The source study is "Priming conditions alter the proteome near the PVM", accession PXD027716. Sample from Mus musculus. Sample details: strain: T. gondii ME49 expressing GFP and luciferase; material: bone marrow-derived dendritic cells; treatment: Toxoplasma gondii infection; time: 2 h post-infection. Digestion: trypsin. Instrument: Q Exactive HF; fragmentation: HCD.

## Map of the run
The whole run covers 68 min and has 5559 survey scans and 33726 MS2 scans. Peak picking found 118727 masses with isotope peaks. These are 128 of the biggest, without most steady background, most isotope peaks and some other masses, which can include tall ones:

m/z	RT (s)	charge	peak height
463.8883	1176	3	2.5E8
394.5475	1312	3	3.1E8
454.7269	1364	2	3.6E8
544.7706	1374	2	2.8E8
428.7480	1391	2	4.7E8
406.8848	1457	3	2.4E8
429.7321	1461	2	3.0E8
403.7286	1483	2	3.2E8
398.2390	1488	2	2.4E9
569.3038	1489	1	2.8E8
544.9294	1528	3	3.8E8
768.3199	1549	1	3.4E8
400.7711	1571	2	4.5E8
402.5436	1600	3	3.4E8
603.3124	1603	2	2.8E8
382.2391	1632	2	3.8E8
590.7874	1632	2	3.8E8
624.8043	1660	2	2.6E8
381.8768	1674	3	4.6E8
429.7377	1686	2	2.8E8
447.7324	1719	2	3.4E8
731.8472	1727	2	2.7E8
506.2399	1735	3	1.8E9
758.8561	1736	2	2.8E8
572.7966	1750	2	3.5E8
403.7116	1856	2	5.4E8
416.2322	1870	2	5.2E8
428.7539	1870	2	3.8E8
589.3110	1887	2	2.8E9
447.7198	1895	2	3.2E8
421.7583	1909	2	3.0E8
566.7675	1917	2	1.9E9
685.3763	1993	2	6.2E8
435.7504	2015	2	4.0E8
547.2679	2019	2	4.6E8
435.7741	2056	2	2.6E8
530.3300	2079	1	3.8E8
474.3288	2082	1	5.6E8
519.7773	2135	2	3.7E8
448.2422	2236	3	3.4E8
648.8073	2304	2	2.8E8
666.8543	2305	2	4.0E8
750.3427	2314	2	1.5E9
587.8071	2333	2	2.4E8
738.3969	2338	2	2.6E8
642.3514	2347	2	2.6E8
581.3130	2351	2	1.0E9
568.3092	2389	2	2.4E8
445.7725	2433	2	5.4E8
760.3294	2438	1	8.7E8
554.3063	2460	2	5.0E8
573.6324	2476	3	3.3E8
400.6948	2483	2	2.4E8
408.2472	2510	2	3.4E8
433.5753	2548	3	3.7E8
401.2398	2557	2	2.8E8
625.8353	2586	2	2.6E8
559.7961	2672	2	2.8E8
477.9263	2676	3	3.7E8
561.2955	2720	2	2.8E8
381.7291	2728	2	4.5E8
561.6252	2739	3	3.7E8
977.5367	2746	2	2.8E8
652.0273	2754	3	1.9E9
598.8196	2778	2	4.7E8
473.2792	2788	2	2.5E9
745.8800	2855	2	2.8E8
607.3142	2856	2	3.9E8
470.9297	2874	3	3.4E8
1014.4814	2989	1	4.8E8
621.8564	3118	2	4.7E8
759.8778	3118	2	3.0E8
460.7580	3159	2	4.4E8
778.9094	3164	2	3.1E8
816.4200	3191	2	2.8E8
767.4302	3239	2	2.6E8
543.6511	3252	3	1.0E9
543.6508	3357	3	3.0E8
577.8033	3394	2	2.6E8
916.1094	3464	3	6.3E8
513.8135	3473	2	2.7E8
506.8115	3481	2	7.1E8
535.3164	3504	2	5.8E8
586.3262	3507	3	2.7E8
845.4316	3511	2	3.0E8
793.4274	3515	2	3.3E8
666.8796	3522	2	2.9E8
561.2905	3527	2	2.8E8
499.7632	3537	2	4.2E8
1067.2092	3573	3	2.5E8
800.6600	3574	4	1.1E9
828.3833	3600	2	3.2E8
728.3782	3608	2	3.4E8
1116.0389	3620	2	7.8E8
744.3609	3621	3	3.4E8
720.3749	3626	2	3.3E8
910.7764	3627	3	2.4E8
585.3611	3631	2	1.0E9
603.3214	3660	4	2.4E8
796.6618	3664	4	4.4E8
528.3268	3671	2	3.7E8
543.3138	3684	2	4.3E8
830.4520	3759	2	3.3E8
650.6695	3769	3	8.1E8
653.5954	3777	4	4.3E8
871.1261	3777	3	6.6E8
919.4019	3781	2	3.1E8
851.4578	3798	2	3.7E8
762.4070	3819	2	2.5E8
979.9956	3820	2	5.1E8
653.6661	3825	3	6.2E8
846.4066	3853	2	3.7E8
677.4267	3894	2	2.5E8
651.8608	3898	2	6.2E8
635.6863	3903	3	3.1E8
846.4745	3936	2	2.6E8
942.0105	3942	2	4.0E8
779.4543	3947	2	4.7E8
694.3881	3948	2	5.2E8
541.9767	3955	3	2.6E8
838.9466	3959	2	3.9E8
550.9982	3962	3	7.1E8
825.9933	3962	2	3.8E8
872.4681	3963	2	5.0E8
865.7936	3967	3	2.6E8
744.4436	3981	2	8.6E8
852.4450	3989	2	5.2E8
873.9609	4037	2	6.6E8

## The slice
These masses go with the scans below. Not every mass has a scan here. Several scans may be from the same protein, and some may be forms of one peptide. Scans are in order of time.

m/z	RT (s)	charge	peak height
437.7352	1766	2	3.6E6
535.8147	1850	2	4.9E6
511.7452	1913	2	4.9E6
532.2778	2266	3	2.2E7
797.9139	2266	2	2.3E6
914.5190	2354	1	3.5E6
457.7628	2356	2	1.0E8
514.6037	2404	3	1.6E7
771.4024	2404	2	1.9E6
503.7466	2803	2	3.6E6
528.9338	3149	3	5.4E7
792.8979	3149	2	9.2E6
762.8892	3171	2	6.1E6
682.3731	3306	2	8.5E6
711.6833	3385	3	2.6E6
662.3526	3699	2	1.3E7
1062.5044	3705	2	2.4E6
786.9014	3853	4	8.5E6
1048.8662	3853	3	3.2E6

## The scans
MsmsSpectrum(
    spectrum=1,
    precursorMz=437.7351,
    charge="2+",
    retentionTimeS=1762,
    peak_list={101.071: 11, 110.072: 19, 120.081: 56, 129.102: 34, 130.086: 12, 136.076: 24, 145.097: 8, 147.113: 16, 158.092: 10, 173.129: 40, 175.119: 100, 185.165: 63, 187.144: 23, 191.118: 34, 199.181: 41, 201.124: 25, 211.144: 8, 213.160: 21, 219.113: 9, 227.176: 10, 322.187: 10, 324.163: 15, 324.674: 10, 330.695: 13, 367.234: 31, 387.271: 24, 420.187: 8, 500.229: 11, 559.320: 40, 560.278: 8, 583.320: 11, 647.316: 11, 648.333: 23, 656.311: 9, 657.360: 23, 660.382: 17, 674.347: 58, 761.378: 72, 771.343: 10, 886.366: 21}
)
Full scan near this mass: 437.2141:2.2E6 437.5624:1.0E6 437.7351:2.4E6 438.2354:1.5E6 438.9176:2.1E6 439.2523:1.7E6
Candidate: LSDGDLVR [99%]
Peaks accounted for: 175.119 = y1, 761.378 = y7, 674.347 = y6, 559.320 = y5, 173.129 = a2, 201.124 = b2, 387.271 = y3, 158.092 = y1-NH3

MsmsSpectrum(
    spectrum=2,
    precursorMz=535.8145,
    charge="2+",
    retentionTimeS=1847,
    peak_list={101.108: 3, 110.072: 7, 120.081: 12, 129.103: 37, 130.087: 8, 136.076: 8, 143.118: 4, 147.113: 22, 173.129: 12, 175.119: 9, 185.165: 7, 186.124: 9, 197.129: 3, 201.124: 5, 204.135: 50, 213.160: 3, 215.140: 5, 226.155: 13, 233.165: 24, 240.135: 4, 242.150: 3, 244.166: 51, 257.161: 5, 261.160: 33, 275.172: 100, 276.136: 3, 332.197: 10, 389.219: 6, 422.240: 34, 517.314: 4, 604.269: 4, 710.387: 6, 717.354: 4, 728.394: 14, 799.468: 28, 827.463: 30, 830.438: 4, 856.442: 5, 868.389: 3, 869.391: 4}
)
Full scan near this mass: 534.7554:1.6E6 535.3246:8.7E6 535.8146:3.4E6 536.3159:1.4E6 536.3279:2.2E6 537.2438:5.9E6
Candidate: REELLSVPK [90%]
Peaks accounted for: 244.166 = y2, 129.103 = y1-H2O, 827.463 = b7, 799.468 = a7, 147.113 = y1, 728.394 = b6, 226.155 = y2-H2O, 130.087 = y1-NH3, 710.387 = b6-H2O, 101.108 = immonium K

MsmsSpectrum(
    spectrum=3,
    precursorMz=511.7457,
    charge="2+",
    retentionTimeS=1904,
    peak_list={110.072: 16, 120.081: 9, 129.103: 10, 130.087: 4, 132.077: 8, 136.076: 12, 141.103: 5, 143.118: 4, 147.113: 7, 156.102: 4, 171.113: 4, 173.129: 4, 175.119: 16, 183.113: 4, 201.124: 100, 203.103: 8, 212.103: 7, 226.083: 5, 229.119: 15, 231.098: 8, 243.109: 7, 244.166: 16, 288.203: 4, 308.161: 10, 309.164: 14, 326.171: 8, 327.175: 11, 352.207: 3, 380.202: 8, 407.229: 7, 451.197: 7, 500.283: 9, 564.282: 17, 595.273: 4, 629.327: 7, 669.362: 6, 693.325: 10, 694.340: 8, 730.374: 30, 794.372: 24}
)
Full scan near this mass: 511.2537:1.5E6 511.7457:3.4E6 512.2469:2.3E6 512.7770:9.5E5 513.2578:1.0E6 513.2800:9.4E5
Candidate: DITEIM[Oxidation]ER [99%]
Peaks accounted for: 201.124 = a2, 730.374 = y6-CH4SO, 794.372 = y6, 564.282 = y4, 175.119 = y1, 229.119 = b2, 693.325 = y5, 500.283 = y4-CH4SO, 203.103 = int(TE-CO), 231.098 = int(TE), 629.327 = y5-CH4SO, 451.197 = y3

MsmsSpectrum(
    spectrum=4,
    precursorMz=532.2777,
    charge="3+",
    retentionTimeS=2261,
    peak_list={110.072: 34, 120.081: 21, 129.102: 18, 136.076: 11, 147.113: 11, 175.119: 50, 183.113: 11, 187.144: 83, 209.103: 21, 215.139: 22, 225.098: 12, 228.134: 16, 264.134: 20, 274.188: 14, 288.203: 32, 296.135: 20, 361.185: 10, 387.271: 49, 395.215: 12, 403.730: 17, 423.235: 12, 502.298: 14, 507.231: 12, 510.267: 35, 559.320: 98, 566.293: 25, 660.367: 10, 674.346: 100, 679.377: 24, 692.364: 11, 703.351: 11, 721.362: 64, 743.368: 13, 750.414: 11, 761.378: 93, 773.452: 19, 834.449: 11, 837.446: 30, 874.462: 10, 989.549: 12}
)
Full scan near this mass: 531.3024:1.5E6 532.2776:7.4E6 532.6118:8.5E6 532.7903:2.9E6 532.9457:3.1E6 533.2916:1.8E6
Compared with scan 1, the neutral mass is about 720.36 Da heavier. The peaks in common include scan 1's y1, y3, y5, y6 and y7.
Candidate: TLAHSPNLSDGDLVR [99%]
Peaks accounted for: 674.346 = y6, 559.320 = y5, 761.378 = y7, 187.144 = a2, 721.362 = b7, 175.119 = y1, 387.271 = y3, 510.267 = b5, 110.072 = immonium H, 215.139 = b2, 209.103 = int(AH), 296.135 = int(AHS), 274.188 = y2, 502.298 = y4, 743.368 = y7-H2O, 423.235 = b4, 225.098 = int(HS), 834.449 = b8, 703.351 = b7-H2O, 361.185 = b7 2+, 874.462 = y8
Another precursor seems to contribute: LNSAIIYDR (2+), giving 228.134 = b2, 566.293 = y4, 679.377 = y5, 750.414 = y6, 837.446 = y7

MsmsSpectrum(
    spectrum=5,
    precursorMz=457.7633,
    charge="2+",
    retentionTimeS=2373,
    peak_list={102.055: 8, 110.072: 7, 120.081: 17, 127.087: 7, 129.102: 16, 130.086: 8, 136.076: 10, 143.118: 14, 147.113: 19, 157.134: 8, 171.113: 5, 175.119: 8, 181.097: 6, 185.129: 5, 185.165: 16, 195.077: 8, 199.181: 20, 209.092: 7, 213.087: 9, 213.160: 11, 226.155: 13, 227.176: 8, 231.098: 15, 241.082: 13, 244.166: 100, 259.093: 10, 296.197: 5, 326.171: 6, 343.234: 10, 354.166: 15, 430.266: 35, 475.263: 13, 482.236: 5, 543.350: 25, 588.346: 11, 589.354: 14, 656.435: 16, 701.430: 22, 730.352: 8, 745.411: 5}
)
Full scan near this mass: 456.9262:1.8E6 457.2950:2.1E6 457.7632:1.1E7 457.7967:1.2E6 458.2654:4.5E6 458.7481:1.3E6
Candidate: EELLSVPK [99%]
Peaks accounted for: 244.166 = y2, 430.266 = y4, 543.350 = y5, 199.181 = int(LL-CO), 147.113 = y1, 656.435 = y6, 129.102 = y1-H2O, 354.166 = b3-H2O, 231.098 = a2, 241.082 = b2-H2O, 226.155 = y2-H2O, 259.093 = b2, 343.234 = y3, 130.086 = y1-NH3, 227.176 = int(LL), 102.055 = a1

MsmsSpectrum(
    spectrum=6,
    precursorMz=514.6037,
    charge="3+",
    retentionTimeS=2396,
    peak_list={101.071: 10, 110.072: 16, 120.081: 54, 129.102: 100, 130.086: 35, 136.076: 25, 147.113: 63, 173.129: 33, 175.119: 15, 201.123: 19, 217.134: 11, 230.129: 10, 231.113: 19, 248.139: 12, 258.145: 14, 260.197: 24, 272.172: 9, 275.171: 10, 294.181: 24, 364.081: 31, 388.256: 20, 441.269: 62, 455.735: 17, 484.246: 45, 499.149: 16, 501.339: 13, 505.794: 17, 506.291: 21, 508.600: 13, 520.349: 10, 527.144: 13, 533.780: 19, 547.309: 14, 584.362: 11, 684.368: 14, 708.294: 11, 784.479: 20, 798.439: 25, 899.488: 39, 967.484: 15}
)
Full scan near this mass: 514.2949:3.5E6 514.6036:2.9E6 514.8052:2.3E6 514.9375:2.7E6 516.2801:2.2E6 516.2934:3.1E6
Candidate: QFSLVGPEHGTEIK [99%]
Peaks accounted for: 129.102 = y1-H2O, 147.113 = y1, 120.081 = immonium F, 484.246 = y9 2+, 130.086 = y1-NH3, 260.197 = y2, 533.780 = y10 2+, 455.735 = y8 2+, 110.072 = immonium H, 967.484 = y9, 547.309 = y5, 684.368 = y6, 508.600 = prec-H2O 3+, 248.139 = a2, 101.071 = a1

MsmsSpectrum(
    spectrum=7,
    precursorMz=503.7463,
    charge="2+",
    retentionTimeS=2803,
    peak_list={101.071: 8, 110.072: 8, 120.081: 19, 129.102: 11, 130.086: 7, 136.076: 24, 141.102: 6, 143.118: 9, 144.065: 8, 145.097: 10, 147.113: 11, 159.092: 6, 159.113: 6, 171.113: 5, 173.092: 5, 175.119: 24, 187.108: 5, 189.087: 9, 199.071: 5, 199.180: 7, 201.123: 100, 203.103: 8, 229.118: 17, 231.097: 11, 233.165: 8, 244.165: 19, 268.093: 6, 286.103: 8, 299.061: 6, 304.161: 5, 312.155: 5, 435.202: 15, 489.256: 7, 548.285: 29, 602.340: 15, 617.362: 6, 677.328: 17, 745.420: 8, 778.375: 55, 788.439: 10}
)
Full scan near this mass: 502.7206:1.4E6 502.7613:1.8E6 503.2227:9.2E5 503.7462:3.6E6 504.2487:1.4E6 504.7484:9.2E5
Compared with scan 3, the neutral mass is about 16.00 Da lighter. The peaks in common include scan 3's b2 and y1. Moved by the same mass: that scan's y3 to 435.202, y4 to 548.285, y5 to 677.328, y6 to 778.375.
Candidate: DITEIMER [99%]
Peaks accounted for: 201.123 = a2, 778.375 = y6, 548.285 = y4, 175.119 = y1, 677.328 = y5, 229.118 = b2, 435.202 = y3, 231.097 = int(TE), 203.103 = int(TE-CO), 304.161 = y2, 312.155 = b3-H2O

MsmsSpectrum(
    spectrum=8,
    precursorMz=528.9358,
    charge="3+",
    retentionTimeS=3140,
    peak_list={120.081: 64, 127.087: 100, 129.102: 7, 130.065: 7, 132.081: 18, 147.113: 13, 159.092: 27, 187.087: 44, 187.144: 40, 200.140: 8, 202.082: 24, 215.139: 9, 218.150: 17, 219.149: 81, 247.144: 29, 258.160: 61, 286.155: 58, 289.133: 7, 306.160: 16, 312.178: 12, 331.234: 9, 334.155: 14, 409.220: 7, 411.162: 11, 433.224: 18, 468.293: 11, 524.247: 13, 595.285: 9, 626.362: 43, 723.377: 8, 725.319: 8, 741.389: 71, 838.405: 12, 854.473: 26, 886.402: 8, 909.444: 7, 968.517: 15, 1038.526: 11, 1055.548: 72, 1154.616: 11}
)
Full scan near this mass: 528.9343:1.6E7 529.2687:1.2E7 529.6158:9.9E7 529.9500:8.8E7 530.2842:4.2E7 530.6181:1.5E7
Candidate: TIEELLEQTTDHR [90%]
Peaks accounted for: 187.144 = a2, 312.178 = y2, 215.139 = b2, 886.402 = y7
Another precursor seems to contribute: VWFVSNIDGTHIAK (3+), giving 147.113 = y1, 218.150 = y2, 286.155 = b2, 331.234 = y3, 433.224 = b3, 468.293 = y4, 626.362 = y6, 741.389 = y7, 854.473 = y8, 968.517 = y9, 1055.548 = y10, 1154.616 = y11

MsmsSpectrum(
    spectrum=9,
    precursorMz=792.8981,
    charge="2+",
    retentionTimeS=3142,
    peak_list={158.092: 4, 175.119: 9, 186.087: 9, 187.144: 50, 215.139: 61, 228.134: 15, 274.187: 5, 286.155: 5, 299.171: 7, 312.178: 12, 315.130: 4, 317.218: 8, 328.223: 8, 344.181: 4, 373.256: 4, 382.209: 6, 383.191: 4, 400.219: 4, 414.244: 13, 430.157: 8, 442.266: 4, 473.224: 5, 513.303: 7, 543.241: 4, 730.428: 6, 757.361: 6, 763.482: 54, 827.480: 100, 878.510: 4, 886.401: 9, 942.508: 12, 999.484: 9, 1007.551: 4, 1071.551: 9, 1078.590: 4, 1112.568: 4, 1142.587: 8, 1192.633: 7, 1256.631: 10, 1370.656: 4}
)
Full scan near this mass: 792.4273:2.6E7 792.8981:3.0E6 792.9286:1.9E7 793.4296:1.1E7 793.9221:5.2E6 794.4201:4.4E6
Same neutral mass as scan 8, in a different charge state and at about the same time. Recurring here: scan 8's b2, y2 and y7.
Candidate: TIEELLEQTTDHR [99%]
Peaks accounted for: 215.139 = b2, 187.144 = a2, 312.178 = y2, 175.119 = y1, 886.401 = y7, 999.484 = y8, 757.361 = y6, 473.224 = b4, 344.181 = b3, 1370.656 = y11, 158.092 = y1-NH3, 1112.568 = y9
Another precursor seems to contribute: TLINAEDPPM[Oxidation]IVVR (2+), giving 274.187 = y2, 328.223 = b3, 373.256 = y3, 442.266 = b4, 513.303 = b5, 730.428 = y6, 827.480 = y7, 942.508 = y8, 1071.551 = y9, 1142.587 = y10, 1256.631 = y11

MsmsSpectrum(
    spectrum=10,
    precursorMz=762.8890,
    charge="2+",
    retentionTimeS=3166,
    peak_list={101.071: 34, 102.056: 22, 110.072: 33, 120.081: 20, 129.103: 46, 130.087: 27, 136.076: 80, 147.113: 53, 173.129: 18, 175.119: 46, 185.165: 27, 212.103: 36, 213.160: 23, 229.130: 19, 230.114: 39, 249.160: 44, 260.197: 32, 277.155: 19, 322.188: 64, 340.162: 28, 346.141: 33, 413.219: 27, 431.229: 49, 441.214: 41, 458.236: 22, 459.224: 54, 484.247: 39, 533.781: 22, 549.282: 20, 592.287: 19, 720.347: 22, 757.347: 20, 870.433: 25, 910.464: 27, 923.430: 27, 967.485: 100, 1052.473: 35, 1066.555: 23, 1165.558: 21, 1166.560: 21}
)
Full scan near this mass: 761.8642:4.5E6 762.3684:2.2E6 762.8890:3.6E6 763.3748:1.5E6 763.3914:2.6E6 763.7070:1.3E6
Compared with scan 6, this peptide measures about 17.03 Da lighter. Recurring here: that scan's y1, y2, y9, y9 2+ and y10 2+.
Candidate: [Gln->pyro-Glu]-QFSLVGPEHGTEIK [90%]
Peaks accounted for: 967.485 = y9, 459.224 = b4, 147.113 = y1, 431.229 = a4, 129.103 = y1-H2O, 441.214 = b4-H2O, 484.247 = y9 2+, 101.071 = immonium Q, 346.141 = b3, 110.072 = immonium H, 260.197 = y2, 130.087 = y1-NH3, 910.464 = y8, 1066.555 = y10, 533.781 = y10 2+, 102.056 = immonium E, 120.081 = immonium F

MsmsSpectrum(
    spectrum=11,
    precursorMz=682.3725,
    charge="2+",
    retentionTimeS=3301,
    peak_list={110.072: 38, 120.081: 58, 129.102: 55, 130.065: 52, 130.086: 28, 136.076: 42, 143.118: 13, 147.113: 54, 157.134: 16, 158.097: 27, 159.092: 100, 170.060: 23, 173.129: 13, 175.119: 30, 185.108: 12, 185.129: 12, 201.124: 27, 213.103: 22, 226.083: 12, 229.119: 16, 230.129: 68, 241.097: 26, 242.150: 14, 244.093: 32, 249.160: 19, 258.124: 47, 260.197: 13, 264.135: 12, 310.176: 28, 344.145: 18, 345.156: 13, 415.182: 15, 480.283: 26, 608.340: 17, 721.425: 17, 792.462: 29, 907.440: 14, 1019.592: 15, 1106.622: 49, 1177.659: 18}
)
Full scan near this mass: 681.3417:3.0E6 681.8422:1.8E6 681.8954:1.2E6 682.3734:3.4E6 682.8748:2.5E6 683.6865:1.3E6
Candidate: WASGGLALQGIYK [99%]
Peaks accounted for: 159.092 = immonium W, 230.129 = a2, 129.102 = y1-H2O, 147.113 = y1, 1106.622 = y11, 258.124 = b2, 136.076 = immonium Y, 792.462 = y7, 310.176 = y2, 130.086 = y1-NH3, 480.283 = y4, 1177.659 = y12, 608.340 = y5, 721.425 = y6, 157.134 = int(LA-CO), 1019.592 = y10, 242.150 = int(LQ), 345.156 = b3, 185.129 = int(LA)

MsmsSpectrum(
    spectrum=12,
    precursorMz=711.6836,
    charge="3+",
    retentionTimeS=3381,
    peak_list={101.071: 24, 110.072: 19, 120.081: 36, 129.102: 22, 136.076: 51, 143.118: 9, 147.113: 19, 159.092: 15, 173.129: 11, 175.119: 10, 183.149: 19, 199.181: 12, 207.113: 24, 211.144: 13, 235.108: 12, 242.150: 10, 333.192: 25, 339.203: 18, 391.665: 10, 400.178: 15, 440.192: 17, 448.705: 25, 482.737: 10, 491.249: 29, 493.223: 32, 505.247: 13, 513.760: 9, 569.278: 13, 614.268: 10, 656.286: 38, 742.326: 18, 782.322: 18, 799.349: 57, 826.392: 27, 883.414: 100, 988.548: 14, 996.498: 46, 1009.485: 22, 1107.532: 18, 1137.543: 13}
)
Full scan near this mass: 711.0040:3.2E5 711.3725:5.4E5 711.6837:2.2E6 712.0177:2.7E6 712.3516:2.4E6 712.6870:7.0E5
Candidate: FGSHANQGPLQLGGIYC[Carbamidomethyl]WK [99%]
Peaks accounted for: 883.414 = y7, 799.349 = b8, 136.076 = immonium Y, 996.498 = y8, 656.286 = y4, 120.081 = immonium F, 493.223 = y3, 826.392 = y6, 448.705 = b9 2+, 333.192 = y2, 101.071 = immonium Q, 129.102 = y1-H2O, 1009.485 = b10, 183.149 = int(PL-CO), 147.113 = y1, 110.072 = immonium H, 339.203 = int(PLQ), 1107.532 = y9-NH3, 782.322 = b8-NH3, 742.326 = b7, 440.192 = b9-NH3 2+, 159.092 = immonium W, 400.178 = b8 2+, 211.144 = int(PL), 1137.543 = b11, 505.247 = b10 2+, 569.278 = b11 2+, 614.268 = b6, 391.665 = b8-NH3 2+, 242.150 = int(LQ)

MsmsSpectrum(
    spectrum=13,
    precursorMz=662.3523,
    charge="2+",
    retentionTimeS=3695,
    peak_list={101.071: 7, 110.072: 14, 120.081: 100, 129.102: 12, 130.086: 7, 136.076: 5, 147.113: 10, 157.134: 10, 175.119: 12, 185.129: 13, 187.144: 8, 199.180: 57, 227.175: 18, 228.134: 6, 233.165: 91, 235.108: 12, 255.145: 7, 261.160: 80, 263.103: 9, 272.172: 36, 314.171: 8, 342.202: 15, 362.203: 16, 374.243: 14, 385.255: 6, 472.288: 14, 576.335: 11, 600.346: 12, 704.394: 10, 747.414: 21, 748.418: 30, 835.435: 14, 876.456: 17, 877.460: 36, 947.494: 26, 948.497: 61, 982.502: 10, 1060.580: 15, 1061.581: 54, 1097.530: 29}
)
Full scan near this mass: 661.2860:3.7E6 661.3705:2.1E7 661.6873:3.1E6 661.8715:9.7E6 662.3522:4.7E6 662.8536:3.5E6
Candidate: LLDFMQTLSQK [99%]
Peaks accounted for: 120.081 = immonium F, 199.180 = a2, 1097.530 = y9, 227.175 = b2, 362.203 = y3, 342.202 = b3, 835.435 = y7, 129.102 = y1-H2O, 576.335 = y5, 147.113 = y1, 982.502 = y8, 704.394 = y6, 101.071 = immonium Q, 130.086 = y1-NH3
Another precursor seems to contribute: LFLAEFQSIPR (2+), giving 175.119 = y1, 261.160 = b2, 272.172 = y2, 374.243 = b3, 385.255 = y3, 472.288 = y4, 600.346 = y5, 747.414 = y6, 876.456 = y7, 947.494 = y8, 1060.580 = y9

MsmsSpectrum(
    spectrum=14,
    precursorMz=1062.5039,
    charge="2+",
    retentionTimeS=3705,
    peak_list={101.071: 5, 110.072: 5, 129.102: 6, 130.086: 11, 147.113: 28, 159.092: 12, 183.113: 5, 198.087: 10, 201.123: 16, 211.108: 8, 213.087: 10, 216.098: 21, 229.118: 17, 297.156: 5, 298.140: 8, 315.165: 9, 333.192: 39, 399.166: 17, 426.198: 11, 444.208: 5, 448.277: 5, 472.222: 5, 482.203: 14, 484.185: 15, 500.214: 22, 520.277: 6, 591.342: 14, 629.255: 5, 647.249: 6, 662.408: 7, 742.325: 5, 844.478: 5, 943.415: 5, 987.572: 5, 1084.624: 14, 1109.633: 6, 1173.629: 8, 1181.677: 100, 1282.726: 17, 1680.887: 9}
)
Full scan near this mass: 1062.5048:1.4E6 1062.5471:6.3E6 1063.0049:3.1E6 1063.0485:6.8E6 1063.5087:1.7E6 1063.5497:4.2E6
Candidate: FGSHANQGPLQLGGIYC[Trioxidation]WK [40%]
Peaks accounted for: 333.192 = y2, 147.113 = y1, 484.185 = y3, 159.092 = immonium W, 130.086 = y1-NH3, 647.249 = y4, 129.102 = y1-H2O, 742.325 = b7, 101.071 = immonium Q, 110.072 = immonium H

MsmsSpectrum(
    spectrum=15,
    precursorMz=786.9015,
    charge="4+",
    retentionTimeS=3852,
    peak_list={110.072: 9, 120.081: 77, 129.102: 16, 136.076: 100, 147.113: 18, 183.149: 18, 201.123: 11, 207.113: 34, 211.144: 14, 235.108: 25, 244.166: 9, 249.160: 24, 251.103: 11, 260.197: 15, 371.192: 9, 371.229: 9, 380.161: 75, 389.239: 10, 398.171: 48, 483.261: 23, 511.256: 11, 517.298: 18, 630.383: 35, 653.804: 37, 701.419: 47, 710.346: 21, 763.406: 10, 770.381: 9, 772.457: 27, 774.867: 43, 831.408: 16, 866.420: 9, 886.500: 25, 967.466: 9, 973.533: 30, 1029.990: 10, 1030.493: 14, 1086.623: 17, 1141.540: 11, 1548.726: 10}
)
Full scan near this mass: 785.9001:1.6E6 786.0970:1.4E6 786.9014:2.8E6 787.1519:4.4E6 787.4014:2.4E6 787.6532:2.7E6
Candidate: FSYIPLATC[Carbamidomethyl]HFHINDLELSNAALQELK [99%]
Peaks accounted for: 136.076 = immonium Y, 120.081 = immonium F, 380.161 = b3-H2O, 398.171 = b3, 701.419 = y6, 630.383 = y5, 207.113 = a2, 973.533 = y9, 772.457 = y7, 235.108 = b2, 886.500 = y8, 483.261 = a4, 147.113 = y1, 183.149 = int(IP-CO), 517.298 = y4, 1086.623 = y10, 129.102 = y1-H2O, 260.197 = y2, 1030.493 = b17 2+ M+1, 211.144 = int(IP), 511.256 = b4, 201.123 = int(LS), 251.103 = int(SY), 389.239 = y3, 1029.990 = b17 2+, 371.192 = int(LQE), 371.229 = y3-H2O, 110.072 = immonium H

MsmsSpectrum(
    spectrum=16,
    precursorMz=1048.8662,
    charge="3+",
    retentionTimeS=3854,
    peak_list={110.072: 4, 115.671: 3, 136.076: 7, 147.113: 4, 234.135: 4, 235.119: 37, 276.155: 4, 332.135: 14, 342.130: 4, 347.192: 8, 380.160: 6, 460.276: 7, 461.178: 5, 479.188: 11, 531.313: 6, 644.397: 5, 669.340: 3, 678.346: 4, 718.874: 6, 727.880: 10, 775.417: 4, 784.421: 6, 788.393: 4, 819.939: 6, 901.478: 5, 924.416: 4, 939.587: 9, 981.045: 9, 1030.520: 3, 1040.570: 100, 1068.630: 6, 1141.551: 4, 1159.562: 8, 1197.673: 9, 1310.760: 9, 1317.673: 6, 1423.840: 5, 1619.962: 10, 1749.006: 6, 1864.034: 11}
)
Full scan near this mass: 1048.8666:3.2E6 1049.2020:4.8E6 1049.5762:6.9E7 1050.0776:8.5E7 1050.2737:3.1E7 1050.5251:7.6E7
Candidate: FSYIPLATC[Carbamidomethyl]HFHINDLELSNAALQELK [60%]
Peaks accounted for: 136.076 = immonium Y, 380.160 = b3-H2O, 1317.673 = y23 2+, 110.072 = immonium H, 147.113 = y1
Another precursor seems to contribute: HPDEPVLLEEPVVLALAEK (2+), giving 235.119 = b2, 276.155 = y2, 347.192 = y3, 460.276 = y4, 479.188 = b4, 531.313 = y5, 644.397 = y6, 788.393 = b7, 901.478 = b8, 939.587 = y9, 1030.520 = b9, 1068.630 = y10, 1159.562 = b10, 1197.673 = y11, 1310.760 = y12, 1423.840 = y13, 1619.962 = y15, 1749.006 = y16, 1864.034 = y17

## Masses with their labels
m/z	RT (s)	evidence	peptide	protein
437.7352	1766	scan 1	LSDGDLVR	Gvin1
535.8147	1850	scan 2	REELLSVPK	Gvin1
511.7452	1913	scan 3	DITEIM[Oxidation]ER	Gvin1
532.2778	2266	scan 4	TLAHSPNLSDGDLVR	Gvin1
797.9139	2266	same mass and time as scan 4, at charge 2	TLAHSPNLSDGDLVR	Gvin1
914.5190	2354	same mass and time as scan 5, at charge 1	EELLSVPK	Gvin1
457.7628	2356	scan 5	EELLSVPK	Gvin1
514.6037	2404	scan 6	QFSLVGPEHGTEIK	Gvin1
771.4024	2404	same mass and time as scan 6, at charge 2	QFSLVGPEHGTEIK	Gvin1
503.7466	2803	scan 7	DITEIMER	Gvin1
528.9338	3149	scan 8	TIEELLEQTTDHR	Gvin1
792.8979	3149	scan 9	TIEELLEQTTDHR	Gvin1
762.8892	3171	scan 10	[Gln->pyro-Glu]-QFSLVGPEHGTEIK	Gvin1
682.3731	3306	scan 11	WASGGLALQGIYK	Gvin1
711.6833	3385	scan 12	FGSHANQGPLQLGGIYC[Carbamidomethyl]WK	Gvin1
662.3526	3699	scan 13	LLDFMQTLSQK	Gvin1
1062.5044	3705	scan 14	FGSHANQGPLQLGGIYC[Trioxidation]WK (only a guess)	Gvin1, if the peptide is right
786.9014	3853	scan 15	FSYIPLATC[Carbamidomethyl]HFHINDLELSNAALQELK	Gvin1
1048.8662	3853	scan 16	FSYIPLATC[Carbamidomethyl]HFHINDLELSNAALQELK (uncertain)	Gvin1, if the peptide is right

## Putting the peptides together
- Scans 1, 2, 3, 4, 5, 6, 7, 8, 9, 10, 11, 12, 13 and 15: 11 peptides of Interferon-induced very large GTPase 1 (Gvin1, Q80SU7). These scans cover residues 154-161, 169-196, 207-229, 296-335, 352-370 and 547-557 of its 2427 residues. Scans 14 and 16 may belong here too.